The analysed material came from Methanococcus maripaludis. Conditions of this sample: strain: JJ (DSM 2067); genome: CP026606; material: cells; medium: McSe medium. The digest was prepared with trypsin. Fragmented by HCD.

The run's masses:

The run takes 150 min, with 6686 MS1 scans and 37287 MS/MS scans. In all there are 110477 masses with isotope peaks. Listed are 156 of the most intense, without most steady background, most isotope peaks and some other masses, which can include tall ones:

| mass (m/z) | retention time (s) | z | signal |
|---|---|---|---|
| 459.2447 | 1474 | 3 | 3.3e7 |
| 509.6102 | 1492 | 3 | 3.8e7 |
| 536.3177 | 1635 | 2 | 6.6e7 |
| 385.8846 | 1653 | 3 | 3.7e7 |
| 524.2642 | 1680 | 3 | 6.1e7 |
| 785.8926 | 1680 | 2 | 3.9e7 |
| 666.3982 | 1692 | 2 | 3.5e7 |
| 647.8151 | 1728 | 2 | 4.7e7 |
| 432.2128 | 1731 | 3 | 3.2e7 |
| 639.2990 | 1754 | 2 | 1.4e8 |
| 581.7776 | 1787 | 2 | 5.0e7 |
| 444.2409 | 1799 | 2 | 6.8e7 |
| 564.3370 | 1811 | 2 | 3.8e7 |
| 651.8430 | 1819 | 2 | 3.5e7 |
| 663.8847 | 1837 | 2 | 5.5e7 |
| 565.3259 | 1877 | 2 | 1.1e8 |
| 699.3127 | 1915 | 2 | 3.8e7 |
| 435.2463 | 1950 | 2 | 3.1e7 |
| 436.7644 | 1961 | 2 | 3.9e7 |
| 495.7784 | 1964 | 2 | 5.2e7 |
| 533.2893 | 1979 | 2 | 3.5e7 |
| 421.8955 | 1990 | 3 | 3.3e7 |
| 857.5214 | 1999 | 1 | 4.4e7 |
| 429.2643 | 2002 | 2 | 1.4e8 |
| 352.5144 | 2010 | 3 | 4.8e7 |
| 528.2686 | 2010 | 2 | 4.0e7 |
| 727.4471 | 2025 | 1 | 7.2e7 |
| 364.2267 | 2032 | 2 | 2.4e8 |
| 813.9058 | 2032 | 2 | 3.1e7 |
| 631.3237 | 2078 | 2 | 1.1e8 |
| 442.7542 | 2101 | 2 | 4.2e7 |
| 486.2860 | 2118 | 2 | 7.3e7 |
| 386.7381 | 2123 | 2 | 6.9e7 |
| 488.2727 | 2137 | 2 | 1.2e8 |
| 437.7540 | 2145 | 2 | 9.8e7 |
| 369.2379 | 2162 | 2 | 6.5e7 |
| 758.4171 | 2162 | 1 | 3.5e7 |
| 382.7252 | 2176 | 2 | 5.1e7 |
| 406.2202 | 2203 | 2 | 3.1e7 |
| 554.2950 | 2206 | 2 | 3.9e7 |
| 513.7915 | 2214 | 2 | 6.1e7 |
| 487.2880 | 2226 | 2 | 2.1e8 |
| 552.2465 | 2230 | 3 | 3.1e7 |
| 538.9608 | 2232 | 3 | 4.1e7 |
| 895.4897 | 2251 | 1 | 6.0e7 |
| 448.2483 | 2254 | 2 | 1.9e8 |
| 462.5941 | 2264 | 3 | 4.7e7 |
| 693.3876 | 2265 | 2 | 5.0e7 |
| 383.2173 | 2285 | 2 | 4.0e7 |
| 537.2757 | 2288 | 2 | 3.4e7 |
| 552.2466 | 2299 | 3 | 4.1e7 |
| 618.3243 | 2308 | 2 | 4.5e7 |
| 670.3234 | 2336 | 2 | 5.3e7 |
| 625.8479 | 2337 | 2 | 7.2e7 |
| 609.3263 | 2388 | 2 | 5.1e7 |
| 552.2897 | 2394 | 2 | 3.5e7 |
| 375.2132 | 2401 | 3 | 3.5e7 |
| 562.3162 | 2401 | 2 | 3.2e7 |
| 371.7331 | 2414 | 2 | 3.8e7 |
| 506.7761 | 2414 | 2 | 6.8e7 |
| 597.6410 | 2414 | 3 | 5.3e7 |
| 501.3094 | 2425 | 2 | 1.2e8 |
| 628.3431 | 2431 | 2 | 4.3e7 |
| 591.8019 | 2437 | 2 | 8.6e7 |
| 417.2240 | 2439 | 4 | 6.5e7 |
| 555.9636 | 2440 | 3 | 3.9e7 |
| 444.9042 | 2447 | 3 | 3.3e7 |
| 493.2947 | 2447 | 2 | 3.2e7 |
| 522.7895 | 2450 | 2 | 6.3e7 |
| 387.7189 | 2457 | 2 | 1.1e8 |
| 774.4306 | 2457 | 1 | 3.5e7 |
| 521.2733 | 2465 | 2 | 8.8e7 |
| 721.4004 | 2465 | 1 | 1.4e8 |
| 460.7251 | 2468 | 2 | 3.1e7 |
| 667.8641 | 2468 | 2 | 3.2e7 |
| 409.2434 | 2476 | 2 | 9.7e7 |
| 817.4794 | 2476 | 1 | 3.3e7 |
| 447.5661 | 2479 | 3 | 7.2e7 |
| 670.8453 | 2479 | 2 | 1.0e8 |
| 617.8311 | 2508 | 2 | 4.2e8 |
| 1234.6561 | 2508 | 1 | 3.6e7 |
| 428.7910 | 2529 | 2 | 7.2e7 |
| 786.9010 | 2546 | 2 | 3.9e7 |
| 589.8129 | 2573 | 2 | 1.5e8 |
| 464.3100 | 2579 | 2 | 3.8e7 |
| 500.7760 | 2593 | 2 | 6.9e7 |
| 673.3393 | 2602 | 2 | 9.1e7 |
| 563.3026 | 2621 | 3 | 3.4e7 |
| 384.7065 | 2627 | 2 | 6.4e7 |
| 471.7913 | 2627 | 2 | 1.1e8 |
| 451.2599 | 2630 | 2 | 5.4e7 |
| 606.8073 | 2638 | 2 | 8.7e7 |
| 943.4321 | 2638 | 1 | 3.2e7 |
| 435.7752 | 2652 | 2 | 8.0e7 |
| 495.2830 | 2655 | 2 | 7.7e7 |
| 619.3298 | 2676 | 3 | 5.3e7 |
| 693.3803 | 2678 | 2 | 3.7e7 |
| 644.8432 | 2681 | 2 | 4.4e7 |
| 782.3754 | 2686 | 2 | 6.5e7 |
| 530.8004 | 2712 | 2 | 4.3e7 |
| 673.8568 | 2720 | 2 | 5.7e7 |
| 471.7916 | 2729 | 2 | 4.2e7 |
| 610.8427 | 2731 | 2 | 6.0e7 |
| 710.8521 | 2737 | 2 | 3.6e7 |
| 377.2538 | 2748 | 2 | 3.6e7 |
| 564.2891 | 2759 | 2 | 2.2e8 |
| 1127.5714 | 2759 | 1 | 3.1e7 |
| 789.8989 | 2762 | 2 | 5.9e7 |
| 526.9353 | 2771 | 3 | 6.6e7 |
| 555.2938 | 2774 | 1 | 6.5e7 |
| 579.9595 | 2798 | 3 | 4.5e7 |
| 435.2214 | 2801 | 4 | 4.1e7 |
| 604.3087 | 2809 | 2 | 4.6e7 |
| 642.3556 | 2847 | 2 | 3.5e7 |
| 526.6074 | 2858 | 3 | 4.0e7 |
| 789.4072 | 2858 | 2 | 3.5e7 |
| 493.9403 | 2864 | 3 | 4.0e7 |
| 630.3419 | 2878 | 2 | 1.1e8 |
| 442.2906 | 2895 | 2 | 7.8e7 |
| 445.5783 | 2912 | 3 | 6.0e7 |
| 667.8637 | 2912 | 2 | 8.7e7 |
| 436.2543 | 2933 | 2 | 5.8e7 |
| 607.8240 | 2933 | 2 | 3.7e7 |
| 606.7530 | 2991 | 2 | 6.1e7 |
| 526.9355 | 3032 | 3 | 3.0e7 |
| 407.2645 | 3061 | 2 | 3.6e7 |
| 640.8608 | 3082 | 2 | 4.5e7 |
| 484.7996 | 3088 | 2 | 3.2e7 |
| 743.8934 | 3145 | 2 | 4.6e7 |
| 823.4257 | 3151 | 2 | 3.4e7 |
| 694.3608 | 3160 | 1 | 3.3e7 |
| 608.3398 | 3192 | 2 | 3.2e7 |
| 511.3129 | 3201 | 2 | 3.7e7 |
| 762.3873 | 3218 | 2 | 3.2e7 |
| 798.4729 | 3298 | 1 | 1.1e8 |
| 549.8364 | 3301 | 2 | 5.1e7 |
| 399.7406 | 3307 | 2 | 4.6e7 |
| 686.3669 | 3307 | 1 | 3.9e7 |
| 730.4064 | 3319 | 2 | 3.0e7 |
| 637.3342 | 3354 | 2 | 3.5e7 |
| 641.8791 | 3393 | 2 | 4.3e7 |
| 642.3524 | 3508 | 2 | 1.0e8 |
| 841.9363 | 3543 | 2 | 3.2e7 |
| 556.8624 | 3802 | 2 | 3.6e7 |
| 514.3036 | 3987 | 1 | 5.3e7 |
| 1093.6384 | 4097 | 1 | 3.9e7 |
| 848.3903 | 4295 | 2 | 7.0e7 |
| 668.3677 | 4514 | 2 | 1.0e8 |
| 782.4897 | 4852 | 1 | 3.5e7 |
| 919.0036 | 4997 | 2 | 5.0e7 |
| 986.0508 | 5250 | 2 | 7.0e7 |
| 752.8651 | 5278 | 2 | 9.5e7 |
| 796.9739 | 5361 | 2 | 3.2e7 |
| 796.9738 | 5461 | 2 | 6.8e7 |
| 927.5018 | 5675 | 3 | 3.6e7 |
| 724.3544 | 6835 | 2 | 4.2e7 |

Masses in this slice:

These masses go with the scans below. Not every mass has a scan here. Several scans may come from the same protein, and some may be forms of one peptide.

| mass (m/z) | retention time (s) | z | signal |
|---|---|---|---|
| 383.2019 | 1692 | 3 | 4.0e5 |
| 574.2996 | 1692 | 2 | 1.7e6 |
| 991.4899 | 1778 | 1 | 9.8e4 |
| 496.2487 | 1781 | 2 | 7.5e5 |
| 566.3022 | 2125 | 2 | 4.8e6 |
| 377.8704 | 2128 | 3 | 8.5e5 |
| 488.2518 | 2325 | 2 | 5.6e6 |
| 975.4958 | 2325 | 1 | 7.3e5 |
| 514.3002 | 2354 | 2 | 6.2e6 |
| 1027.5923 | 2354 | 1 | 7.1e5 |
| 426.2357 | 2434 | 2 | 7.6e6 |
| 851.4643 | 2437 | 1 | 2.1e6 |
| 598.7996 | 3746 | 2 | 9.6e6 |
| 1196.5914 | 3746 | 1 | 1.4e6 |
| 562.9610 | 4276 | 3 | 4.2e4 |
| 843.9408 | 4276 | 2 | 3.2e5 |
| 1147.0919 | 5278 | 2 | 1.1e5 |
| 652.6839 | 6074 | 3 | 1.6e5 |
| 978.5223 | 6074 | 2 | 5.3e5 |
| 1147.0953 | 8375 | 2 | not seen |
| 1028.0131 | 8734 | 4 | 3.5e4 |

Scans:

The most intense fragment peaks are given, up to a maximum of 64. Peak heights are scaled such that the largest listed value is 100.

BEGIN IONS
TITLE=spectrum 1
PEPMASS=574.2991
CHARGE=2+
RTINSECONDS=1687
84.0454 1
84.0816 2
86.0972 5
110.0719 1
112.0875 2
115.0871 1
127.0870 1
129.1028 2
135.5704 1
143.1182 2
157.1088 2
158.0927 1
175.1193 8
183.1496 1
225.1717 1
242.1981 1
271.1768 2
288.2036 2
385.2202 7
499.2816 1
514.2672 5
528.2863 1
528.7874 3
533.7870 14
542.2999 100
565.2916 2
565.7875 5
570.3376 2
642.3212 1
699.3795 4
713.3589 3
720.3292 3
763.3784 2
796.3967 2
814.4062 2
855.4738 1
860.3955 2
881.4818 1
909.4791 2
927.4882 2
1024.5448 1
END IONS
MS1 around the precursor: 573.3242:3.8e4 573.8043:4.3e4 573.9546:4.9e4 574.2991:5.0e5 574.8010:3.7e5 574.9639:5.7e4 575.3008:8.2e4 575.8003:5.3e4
First choice: RIDEGAAM[Oxidation]IR
Assignment confidence: 0.99
Protein: Pyridoxal 5'-phosphate synthase subunit PdxS (pdxS, Q6M115)
Explained peaks:
  542.2999 precursor-CH4SO++
  175.1193 y1+
  385.2202 b3+
  514.2672 b4+
  565.7875 precursor-NH3++
  86.0972 imm(L/I)
  699.3795 y7-CH4SO+
  713.3589 b7+
  763.3784 y7+
  796.3967 b8-CH4SO+
  860.3955 b8+
  271.1768 y2-NH3+
  157.1088 y1-H2O+
  565.2916 precursor-H2O++
  927.4882 y9-CH4SO+
  570.3376 y6-CH4SO+
  112.0875 imm(R-NH3)
  909.4791 b9-CH4SO+
  288.2036 y2+
  814.4062 y8-CH4SO+
  642.3212 b6+
  158.0927 y1-NH3+
  84.0454 imm(E-H2O)
  242.1981 a2+

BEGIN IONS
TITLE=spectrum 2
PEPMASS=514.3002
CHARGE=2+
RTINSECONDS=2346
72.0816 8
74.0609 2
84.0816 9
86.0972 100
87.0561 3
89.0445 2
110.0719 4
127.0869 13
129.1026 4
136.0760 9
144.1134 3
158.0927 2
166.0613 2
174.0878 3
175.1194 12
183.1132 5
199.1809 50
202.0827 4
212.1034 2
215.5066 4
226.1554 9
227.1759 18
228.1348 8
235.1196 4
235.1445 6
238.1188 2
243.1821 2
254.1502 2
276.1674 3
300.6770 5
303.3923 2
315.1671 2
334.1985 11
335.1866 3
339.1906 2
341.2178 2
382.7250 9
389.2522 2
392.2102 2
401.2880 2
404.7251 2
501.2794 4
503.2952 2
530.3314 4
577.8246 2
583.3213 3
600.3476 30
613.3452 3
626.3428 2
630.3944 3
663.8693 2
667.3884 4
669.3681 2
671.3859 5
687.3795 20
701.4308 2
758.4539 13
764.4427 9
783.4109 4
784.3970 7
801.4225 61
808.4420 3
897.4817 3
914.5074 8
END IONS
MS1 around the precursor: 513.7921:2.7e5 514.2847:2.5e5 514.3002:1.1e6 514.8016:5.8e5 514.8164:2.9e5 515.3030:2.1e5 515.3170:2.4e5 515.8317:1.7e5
First choice: ILNSPNITR
Assignment confidence: 0.99
Protein: Enolase (HNP85_001040, A0A8T4H9S6)
Explained peaks:
  86.0972 imm(L/I)
  801.4225 y7+
  199.1809 a2+
  600.3476 y5+
  687.3795 y6+
  227.1759 b2+
  175.1194 y1+
  914.5074 y8+
  228.1348 int. LN
  784.3970 y7-NH3+
  300.6770 y5++
  783.4109 y7-H2O+
  202.0827 int. NS
  87.0561 imm(N)
  276.1674 y2+
  583.3213 y5-NH3+
  335.1866 y6-H2O++
  897.4817 y8-NH3+
  174.0878 int. NS-CO
  392.2102 y7-H2O++
  341.2178 b3+
  212.1034 int. PN
  503.2952 y4+
  669.3681 y6-H2O+
  389.2522 y3+
  158.0927 y1-NH3+
  74.0609 imm(T)
  315.1671 int. LNS

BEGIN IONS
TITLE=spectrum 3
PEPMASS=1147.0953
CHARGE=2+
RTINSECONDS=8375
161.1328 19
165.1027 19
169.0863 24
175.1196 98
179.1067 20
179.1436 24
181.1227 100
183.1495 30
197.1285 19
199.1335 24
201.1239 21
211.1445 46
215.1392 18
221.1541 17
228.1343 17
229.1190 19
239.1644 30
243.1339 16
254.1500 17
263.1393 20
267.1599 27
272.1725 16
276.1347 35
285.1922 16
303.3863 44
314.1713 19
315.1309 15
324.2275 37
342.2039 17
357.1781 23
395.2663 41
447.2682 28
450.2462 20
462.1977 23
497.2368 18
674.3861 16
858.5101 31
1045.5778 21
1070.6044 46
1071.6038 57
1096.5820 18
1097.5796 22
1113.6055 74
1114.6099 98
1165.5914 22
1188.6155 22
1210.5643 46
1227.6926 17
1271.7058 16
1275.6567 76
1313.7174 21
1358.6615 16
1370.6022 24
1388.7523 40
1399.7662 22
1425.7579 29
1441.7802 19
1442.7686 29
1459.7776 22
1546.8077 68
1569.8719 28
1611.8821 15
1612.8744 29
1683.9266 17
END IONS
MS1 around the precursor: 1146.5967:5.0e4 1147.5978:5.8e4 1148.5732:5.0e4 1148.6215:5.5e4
First choice: LNEYNISAISGGTDAIAEVTVR
Assignment confidence: 0.90
Protein: 2-isopropylmalate synthase (leuA_2, A0A2L1CCR3)
Explained peaks:
  1114.6099 y11-H2O+ iso1
  175.1196 y1+
  1275.6567 y13+
  1113.6055 y11-H2O+
  1546.8077 y16+
  1388.7523 y14+
  858.5101 y8+
  1442.7686 y15-NH3+
  357.1781 b3+
  1188.6155 y12+
  1459.7776 y15+
  314.1713 int. IAE
  1441.7802 y15-H2O+
  228.1343 b2+
  674.3861 y6+

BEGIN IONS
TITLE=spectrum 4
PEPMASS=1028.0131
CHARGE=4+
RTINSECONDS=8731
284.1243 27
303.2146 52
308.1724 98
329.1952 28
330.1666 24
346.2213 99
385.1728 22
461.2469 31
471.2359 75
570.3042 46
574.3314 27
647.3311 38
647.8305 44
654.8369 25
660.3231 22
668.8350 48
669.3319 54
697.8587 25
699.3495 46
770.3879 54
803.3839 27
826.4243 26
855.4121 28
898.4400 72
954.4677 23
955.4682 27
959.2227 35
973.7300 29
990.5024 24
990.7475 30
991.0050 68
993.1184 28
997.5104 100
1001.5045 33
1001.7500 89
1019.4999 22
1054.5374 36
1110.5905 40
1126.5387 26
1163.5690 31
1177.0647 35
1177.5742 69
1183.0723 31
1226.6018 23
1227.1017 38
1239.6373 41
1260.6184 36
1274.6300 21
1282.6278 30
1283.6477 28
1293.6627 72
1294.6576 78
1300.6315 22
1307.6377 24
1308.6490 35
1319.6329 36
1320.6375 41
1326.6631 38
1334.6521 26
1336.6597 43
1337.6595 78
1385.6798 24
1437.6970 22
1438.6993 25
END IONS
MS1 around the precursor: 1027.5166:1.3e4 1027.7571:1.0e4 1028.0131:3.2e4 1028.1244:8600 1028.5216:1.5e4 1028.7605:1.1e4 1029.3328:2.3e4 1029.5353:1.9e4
First choice: no reliable match

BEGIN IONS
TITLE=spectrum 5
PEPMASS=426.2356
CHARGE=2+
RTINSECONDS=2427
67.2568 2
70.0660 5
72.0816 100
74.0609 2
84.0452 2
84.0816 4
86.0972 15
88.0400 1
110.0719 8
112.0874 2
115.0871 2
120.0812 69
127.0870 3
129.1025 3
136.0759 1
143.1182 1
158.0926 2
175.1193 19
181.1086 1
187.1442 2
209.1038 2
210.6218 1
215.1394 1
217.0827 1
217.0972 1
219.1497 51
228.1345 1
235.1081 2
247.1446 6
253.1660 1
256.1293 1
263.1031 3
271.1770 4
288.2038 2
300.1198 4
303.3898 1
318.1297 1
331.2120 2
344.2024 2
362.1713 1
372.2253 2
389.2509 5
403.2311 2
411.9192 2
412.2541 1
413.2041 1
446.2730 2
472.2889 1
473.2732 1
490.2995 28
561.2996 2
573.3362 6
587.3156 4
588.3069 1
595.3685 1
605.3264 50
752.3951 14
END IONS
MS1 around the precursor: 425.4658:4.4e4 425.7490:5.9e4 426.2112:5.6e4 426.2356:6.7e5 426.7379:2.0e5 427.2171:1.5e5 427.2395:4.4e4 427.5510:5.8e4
First choice: VFDTTLR
Assignment confidence: 0.99
Protein: 2-isopropylmalate synthase (leuA_2, A0A2L1CCR3)
Explained peaks:
  72.0816 imm(V)
  120.0812 imm(F)
  219.1497 a2+
  605.3264 y5+
  490.2995 y4+
  175.1193 y1+
  86.0972 imm(L/I)
  752.3951 y6+
  247.1446 b2+
  389.2509 y3+
  587.3156 y5-H2O+
  271.1770 y2-NH3+
  300.1198 int. DTT-H2O
  263.1031 int. FD
  158.0926 y1-NH3+
  74.0609 imm(T)
  288.2038 y2+
  372.2253 y3-NH3+
  235.1081 int. FD-CO
  112.0874 imm(R-NH3)
  187.1442 int. TL-CO
  88.0400 imm(D)
  318.1297 int. DTT
  472.2889 y4-H2O+
  215.1394 int. TL
  473.2732 y4-NH3+
  362.1713 b3+
  217.0827 int. DT

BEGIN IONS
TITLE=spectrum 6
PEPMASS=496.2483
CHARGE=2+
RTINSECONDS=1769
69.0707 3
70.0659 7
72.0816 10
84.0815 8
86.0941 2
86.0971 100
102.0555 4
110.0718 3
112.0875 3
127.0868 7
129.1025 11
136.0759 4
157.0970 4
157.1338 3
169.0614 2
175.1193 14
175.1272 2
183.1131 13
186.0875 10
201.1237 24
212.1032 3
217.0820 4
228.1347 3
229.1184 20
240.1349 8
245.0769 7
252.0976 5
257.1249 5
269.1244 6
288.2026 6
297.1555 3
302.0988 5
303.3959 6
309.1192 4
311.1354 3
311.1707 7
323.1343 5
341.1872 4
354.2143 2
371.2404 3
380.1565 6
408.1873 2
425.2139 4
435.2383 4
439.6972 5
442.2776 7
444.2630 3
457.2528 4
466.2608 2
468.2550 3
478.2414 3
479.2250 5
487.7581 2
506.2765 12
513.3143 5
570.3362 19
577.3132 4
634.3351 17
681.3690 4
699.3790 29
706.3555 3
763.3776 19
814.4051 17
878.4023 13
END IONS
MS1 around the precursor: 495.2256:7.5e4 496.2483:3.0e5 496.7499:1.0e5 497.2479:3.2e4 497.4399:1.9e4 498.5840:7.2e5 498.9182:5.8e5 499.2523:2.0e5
Relative to scan 1, this peptide measures about 156.10 Da lighter. The peaks in common include scan 1's y1+, y2+ and y7+. Shifted by that mass: scan 1's b3+ to 229.1184 (b2+ here).
First choice: IDEGAAM[Oxidation]IR
Assignment confidence: 0.99
Protein: Pyridoxal 5'-phosphate synthase subunit PdxS (pdxS, Q6M115)
Explained peaks:
  86.0971 imm(L/I)
  699.3790 y7-CH4SO+
  201.1237 a2+
  229.1184 b2+
  570.3362 y6-CH4SO+
  763.3776 y7+
  814.4051 y8-CH4SO+
  634.3351 y6+
  175.1193 y1+
  878.4023 y8+
  506.2765 y4+
  442.2776 y4-CH4SO+
  245.0769 int. DE
  288.2026 y2+
  513.3143 y5-CH4SO+
  302.0988 int. DEG
  435.2383 y3+
  217.0820 int. DE-CO
  102.0555 imm(E)
  577.3132 y5+
  112.0875 imm(R-NH3)
  371.2404 y3-CH4SO+

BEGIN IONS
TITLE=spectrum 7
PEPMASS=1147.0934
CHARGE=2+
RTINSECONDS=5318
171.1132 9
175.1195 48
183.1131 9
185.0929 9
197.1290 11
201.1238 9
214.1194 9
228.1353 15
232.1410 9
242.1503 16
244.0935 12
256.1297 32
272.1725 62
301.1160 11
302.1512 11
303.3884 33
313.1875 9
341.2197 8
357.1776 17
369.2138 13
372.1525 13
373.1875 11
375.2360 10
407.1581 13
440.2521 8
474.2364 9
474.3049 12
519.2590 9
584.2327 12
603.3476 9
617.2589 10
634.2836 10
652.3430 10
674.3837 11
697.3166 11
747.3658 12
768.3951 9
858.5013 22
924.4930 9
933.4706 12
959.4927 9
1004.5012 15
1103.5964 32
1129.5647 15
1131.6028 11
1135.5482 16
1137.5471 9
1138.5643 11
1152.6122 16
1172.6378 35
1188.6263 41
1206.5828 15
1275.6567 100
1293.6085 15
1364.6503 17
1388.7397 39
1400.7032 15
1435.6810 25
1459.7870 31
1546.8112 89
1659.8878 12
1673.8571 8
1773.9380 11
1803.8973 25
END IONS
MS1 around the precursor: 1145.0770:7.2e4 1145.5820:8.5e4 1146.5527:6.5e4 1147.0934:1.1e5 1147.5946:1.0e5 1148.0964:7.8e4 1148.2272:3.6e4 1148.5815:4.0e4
Same precursor as scan 3, but 51 min earlier. Shared peaks include that scan's y1+, y6+, y8+, y12+, y13+, y14+, y15+ and y16+.
First choice: LNEYNISAISGGTDAIAEVTVR
Assignment confidence: 0.99
Protein: 2-isopropylmalate synthase (leuA_2, A0A2L1CCR3)
Explained peaks:
  1275.6567 y13+
  1546.8112 y16+
  175.1195 y1+
  1188.6263 y12+
  1388.7397 y14+
  1459.7870 y15+
  1435.6810 b14+
  858.5013 y8+
  357.1776 b3+
  228.1353 b2+
  407.1581 int. NEY
  474.3049 y4+
  244.0935 int. NE
  747.3658 b6+
  1659.8878 y17+
  1131.6028 y11+
  1773.9380 y18+
  674.3837 y6+
  634.2836 b5+
  375.2360 y3+
  617.2589 b5-NH3+
  201.1238 int. IS
  603.3476 y5+
  183.1131 int. IS-H2O

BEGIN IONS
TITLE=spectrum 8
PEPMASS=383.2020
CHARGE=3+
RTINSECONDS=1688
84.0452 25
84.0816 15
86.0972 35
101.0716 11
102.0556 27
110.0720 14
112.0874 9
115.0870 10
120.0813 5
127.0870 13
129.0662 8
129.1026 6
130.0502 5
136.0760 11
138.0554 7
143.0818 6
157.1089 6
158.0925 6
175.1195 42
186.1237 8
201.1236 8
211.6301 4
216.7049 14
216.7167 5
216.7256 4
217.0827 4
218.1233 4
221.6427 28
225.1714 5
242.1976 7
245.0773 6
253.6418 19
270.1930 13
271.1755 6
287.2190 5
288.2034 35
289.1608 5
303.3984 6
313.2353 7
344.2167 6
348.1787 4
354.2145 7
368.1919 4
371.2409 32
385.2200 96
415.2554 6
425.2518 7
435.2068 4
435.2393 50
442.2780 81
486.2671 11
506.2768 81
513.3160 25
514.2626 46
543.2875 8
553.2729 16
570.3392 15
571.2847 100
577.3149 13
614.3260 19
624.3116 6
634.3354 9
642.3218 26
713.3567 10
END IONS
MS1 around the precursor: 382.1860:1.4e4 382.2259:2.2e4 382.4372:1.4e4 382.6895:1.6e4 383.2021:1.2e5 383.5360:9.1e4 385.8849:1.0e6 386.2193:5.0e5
The same neutral mass as scan 1, at another charge and at about the same time. Shared peaks include scan 1's b3+, b4+, b6+, b7+, y1+ and y2+.
First choice: RIDEGAAM[Oxidation]IR
Assignment confidence: 0.99
Protein: Pyridoxal 5'-phosphate synthase subunit PdxS (pdxS, Q6M115)
Explained peaks:
  571.2847 b5+
  385.2200 b3+
  506.2768 y4+
  442.2780 y4-CH4SO+
  435.2393 y3+
  514.2626 b4+
  175.1195 y1+
  86.0972 imm(L/I)
  288.2034 y2+
  371.2409 y3-CH4SO+
  221.6427 y4-CH4SO++
  102.0556 imm(E)
  642.3218 b6+
  513.3160 y5-CH4SO+
  84.0452 imm(E-H2O)
  614.3260 a6+
  253.6418 y4++
  553.2729 b5-H2O+
  570.3392 y6-CH4SO+
  577.3149 y5+
  127.0870 b2-NH3++
  270.1930 b2+
  486.2671 a4+
  101.0716 int. GA-CO
  713.3567 b7+
  115.0870 int. AA-CO
  112.0874 imm(R-NH3)
  634.3354 y6+
  186.1237 y3-CH4SO++
  129.0662 int. GA
  543.2875 a5+
  242.1976 a2+
  143.0818 int. AA
  624.3116 b6-H2O+
  271.1755 y2-NH3+
  158.0925 y1-NH3+
  157.1089 y1-H2O+
  245.0773 int. DE
  289.1608 y5++
  217.0827 int. DE-CO
  368.1919 b3-NH3+
  348.1787 b7-H2O++
  218.1233 y3++

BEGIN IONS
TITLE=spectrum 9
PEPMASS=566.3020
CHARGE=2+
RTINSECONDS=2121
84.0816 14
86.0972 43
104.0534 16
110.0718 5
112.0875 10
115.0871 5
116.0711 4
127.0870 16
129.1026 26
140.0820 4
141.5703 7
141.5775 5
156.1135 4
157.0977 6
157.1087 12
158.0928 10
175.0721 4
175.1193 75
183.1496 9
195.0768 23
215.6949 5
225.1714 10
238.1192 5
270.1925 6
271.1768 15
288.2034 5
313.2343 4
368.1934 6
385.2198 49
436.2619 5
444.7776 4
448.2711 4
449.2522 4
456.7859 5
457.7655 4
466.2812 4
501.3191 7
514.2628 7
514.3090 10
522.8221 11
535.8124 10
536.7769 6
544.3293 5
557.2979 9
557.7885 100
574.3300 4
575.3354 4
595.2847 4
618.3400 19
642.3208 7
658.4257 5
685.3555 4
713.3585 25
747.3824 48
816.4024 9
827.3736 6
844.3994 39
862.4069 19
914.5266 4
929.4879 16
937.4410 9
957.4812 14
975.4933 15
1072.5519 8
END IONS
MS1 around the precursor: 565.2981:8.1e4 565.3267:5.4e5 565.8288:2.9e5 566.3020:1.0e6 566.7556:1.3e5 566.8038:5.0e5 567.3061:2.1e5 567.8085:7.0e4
Against scan 1, the neutral mass is about 15.99 Da lighter. Recurring here: scan 1's b3+, b4+, b6+, b7+, y1+ and y2+. Moved by the same mass: scan 1's b8+ to 844.3994, y7+ to 747.3824.
First choice: RIDEGAAMIR
Assignment confidence: 0.99
Protein: Pyridoxal 5'-phosphate synthase subunit PdxS (pdxS, Q6M115)
Explained peaks:
  557.7885 precursor-NH3++
  175.1193 y1+
  385.2198 b3+
  747.3824 y7+
  86.0972 imm(L/I)
  844.3994 b8+
  713.3585 b7+
  862.4069 y8+
  618.3400 y6+
  104.0534 imm(M)
  929.4879 a9+
  975.4933 y9+
  271.1768 y2-NH3+
  957.4812 b9+
  157.1087 y1-H2O+
  158.0928 y1-NH3+
  112.0875 imm(R-NH3)
  557.2979 precursor-H2O++
  816.4024 a8+
  642.3208 b6+
  514.2628 b4+
  368.1934 b3-NH3+
  827.3736 b8-NH3+
  270.1925 b2+
  288.2034 y2+

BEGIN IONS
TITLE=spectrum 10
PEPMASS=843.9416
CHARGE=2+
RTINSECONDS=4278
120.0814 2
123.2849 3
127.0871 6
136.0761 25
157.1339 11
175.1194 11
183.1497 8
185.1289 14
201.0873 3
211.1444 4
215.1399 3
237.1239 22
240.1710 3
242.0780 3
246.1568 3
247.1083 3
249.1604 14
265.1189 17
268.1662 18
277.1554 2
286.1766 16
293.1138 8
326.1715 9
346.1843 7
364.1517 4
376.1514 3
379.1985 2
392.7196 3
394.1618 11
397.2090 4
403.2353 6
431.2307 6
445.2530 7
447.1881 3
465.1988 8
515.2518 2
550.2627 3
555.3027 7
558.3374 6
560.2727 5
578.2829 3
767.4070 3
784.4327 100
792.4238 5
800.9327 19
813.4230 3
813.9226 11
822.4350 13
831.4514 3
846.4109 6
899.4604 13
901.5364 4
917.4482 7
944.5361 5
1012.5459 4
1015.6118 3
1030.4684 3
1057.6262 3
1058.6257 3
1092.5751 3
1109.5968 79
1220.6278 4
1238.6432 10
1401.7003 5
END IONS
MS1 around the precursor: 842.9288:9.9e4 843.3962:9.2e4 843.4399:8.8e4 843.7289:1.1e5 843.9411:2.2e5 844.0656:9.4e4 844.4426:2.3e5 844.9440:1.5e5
First choice: ALTYEPIDPEIVGNR
Assignment confidence: 0.99
Protein: 2-isopropylmalate synthase (leuA_2, A0A2L1CCR3)
Explained peaks:
  784.4327 y7+
  1109.5968 y10+
  136.0761 imm(Y)
  237.1239 int. TY-CO
  268.1662 b3-H2O+
  265.1189 int. TY
  286.1766 b3+
  185.1289 b2+
  899.4604 y8+
  157.1339 a2+
  394.1618 int. TYE
  175.1194 y1+
  1238.6432 y11+
  326.1715 int. PID
  293.1138 int. YE
  183.1497 int. PI-CO
  445.2530 y4+
  555.3027 y10++
  346.1843 y3+
  431.2307 b4-H2O+
  558.3374 y5+
  1401.7003 y12+
  560.2727 b5-H2O+
  1220.6278 y11-H2O+
  1012.5459 y9+
  211.1444 int. PI
  247.1083 int. TY-H2O
  578.2829 b5+
  1092.5751 y10-NH3+
  767.4070 y7-NH3+
  392.7196 y7++
  376.1514 int. TYE-H2O
  215.1399 int. LT

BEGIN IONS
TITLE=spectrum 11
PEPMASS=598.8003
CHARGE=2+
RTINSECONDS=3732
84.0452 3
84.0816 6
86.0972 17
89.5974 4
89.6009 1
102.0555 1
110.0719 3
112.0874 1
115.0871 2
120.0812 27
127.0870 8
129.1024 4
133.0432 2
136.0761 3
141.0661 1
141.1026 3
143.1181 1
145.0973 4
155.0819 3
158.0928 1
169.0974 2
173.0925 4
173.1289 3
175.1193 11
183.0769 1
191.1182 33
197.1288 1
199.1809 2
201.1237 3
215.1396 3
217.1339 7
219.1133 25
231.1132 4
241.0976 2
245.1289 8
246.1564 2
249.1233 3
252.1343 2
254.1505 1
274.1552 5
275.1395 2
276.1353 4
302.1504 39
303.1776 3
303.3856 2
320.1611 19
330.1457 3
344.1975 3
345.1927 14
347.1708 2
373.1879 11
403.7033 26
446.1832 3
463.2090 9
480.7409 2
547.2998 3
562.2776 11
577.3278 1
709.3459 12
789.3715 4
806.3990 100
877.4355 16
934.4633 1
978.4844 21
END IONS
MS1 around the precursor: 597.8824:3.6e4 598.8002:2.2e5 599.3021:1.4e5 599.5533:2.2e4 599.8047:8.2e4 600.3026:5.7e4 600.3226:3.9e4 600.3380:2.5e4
First choice: AFTAPFVC[Carbamidomethyl]GAR
Assignment confidence: 0.99
Protein: Pyridoxal 5'-phosphate synthase subunit PdxS (pdxS, Q6M115)
Explained peaks:
  806.3990 y7+
  302.1504 b3-H2O+
  191.1182 a2+
  120.0812 imm(F)
  403.7033 y7++
  219.1133 b2+
  978.4844 y9+
  320.1611 b3+
  877.4355 y8+
  709.3459 y6+
  175.1193 y1+
  562.2776 y5+
  373.1879 b4-H2O+
  463.2090 y4+
  245.1289 int. PF
  217.1339 int. PF-CO
  231.1132 int. FT-H2O
  173.0925 int. TA
  145.0973 int. TA-CO
  789.3715 y7-NH3+
  141.1026 int. AP-CO
  303.1776 y3+
  344.1975 int. PFV
  155.0819 int. TA-H2O
  249.1233 int. FT
  446.1832 y4-NH3+
  480.7409 y9-H2O++
  246.1564 y2+
  169.0974 int. AP
  133.0432 imm(C(cam))
  158.0928 y1-NH3+
  112.0874 imm(R-NH3)

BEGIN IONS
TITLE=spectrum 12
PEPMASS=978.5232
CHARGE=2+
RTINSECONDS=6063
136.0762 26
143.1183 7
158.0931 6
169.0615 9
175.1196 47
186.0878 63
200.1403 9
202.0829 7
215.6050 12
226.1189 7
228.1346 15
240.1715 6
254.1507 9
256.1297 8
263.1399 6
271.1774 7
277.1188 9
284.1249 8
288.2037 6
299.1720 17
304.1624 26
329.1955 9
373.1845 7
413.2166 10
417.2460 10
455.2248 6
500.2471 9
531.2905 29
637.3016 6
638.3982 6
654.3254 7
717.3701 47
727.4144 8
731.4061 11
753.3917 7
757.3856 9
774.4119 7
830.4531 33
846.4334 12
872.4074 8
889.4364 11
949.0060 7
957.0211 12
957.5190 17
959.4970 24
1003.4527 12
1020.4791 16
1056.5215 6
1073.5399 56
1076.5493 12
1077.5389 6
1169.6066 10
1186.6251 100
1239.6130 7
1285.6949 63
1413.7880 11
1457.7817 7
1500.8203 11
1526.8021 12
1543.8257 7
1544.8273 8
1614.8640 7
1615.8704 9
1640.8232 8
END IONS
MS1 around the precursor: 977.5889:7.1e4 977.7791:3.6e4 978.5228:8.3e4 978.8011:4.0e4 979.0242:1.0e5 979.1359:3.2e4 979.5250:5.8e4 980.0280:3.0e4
First choice: ANINSK[Carbamyl]VLNEIWNIER
Assignment confidence: 0.90
Protein: Enolase (HNP85_001040, A0A8T4H9S6)
Explained peaks:
  1186.6251 y9+
  186.0878 b2+
  1285.6949 y10+
  1073.5399 y8+
  717.3701 y5+
  175.1196 y1+
  830.4531 y6+
  531.2905 y4+
  304.1624 y2+
  959.4970 y7+
  299.1720 b3+
  228.1346 int. NI
  1526.8021 y12-NH3+
  413.2166 b4+
  417.2460 y3+
  1169.6066 y9-NH3+
  169.0615 b2-NH3+
  500.2471 b5+
  200.1403 int. NI-CO
  1544.8273 y12+ iso1
  271.1774 a3+
  654.3254 b6-NH3+
  753.3917 b7-NH3+
  373.1845 int. NSK[Carbamyl]
  1543.8257 y12+
  202.0829 int. NS
  1056.5215 y8-NH3+
  158.0931 a2+

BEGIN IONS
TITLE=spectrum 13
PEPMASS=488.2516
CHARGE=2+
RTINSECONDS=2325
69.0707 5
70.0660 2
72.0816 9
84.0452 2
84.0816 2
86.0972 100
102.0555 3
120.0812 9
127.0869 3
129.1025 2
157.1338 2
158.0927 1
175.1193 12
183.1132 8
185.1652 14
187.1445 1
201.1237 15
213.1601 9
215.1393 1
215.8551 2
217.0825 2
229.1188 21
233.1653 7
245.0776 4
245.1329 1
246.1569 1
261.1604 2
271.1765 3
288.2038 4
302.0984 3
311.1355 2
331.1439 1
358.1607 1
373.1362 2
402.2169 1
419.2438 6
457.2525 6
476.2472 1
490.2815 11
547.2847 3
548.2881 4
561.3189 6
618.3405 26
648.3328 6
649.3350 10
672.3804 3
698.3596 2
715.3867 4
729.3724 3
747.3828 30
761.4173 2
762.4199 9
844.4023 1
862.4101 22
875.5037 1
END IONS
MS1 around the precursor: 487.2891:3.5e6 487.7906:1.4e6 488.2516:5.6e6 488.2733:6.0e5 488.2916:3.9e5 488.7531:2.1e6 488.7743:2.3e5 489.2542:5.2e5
Against scan 6, the neutral mass is about 15.99 Da lighter. Recurring here: that scan's b2+, y1+ and y2+. Shifted by that mass: that scan's y3+ to 419.2438, y4+ to 490.2815, y5+ to 561.3189, y6+ to 618.3405, y7+ to 747.3828.
First choice: IDEGAAMIR
Assignment confidence: 0.99
Protein: Pyridoxal 5'-phosphate synthase subunit PdxS (pdxS, Q6M115)
Explained peaks:
  86.0972 imm(L/I)
  747.3828 y7+
  618.3405 y6+
  862.4101 y8+
  229.1188 b2+
  201.1237 a2+
  175.1193 y1+
  490.2815 y4+
  561.3189 y5+
  419.2438 y3+
  245.0776 int. DE
  288.2038 y2+
  729.3724 y7-H2O+
  271.1765 y2-NH3+
  302.0984 int. DEG
  102.0555 imm(E)
  217.0825 int. DE-CO
  373.1362 int. DEGA
  84.0452 imm(E-H2O)
  402.2169 y3-NH3+
  844.4023 y8-H2O+
  358.1607 b3+
  331.1439 int. GAAM
  245.1329 int. MI
  158.0927 y1-NH3+
Probably mixed in: VLITAATER [z=2] - b2+ 213.1601, y4+ 476.2472, y5+ 547.2847, y6+ 648.3328, y7+ 761.4173

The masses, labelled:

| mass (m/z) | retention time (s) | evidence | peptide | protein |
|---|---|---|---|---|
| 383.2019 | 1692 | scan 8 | RIDEGAAM[Oxidation]IR | pdxS |
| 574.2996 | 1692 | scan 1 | RIDEGAAM[Oxidation]IR | pdxS |
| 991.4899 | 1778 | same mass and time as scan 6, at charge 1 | IDEGAAM[Oxidation]IR | pdxS |
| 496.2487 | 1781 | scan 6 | IDEGAAM[Oxidation]IR | pdxS |
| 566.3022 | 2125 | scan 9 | RIDEGAAMIR | pdxS |
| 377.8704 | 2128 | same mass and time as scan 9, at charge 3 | RIDEGAAMIR | pdxS |
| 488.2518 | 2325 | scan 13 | IDEGAAMIR | pdxS |
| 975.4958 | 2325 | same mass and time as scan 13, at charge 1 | IDEGAAMIR | pdxS |
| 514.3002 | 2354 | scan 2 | ILNSPNITR | Enolase (A0A8T4H9S6) |
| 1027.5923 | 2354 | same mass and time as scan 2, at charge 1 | ILNSPNITR | Enolase (A0A8T4H9S6) |
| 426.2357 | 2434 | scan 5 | VFDTTLR | 2-isopropylmalate synthase (A0A2L1CCR3) |
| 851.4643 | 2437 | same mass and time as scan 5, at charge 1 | VFDTTLR | 2-isopropylmalate synthase (A0A2L1CCR3) |
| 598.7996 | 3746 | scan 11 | AFTAPFVC[Carbamidomethyl]GAR | pdxS |
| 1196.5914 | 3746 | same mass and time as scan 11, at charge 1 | AFTAPFVC[Carbamidomethyl]GAR | pdxS |
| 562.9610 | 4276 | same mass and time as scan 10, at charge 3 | ALTYEPIDPEIVGNR | 2-isopropylmalate synthase (A0A2L1CCR3) |
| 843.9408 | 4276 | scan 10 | ALTYEPIDPEIVGNR | 2-isopropylmalate synthase (A0A2L1CCR3) |
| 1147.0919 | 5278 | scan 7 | LNEYNISAISGGTDAIAEVTVR | 2-isopropylmalate synthase (A0A2L1CCR3) |
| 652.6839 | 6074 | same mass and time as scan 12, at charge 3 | ANINSK[Carbamyl]VLNEIWNIER | Enolase (A0A8T4H9S6) |
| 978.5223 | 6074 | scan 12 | ANINSK[Carbamyl]VLNEIWNIER | Enolase (A0A8T4H9S6) |
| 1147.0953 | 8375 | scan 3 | LNEYNISAISGGTDAIAEVTVR | 2-isopropylmalate synthase (A0A2L1CCR3) |
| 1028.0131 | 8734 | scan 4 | unlabelled | - |

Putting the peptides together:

- Scans 1, 6, 8, 9, 11 and 13: 3 peptides of Pyridoxal 5'-phosphate synthase subunit PdxS (pdxS, Q6M115). These scans cover residues 120-130 and 138-147 of its 299 residues.
- Scans 2 and 12: 2 peptides of Enolase (HNP85_001040, A0A8T4H9S6). These scans cover residues 286-310 of its 311 residues.
- Scans 3, 5, 7 and 10: 3 peptides of 2-isopropylmalate synthase (leuA_2, A0A2L1CCR3). These scans cover residues 30-36, 320-334 and 463-484 of its 518 residues.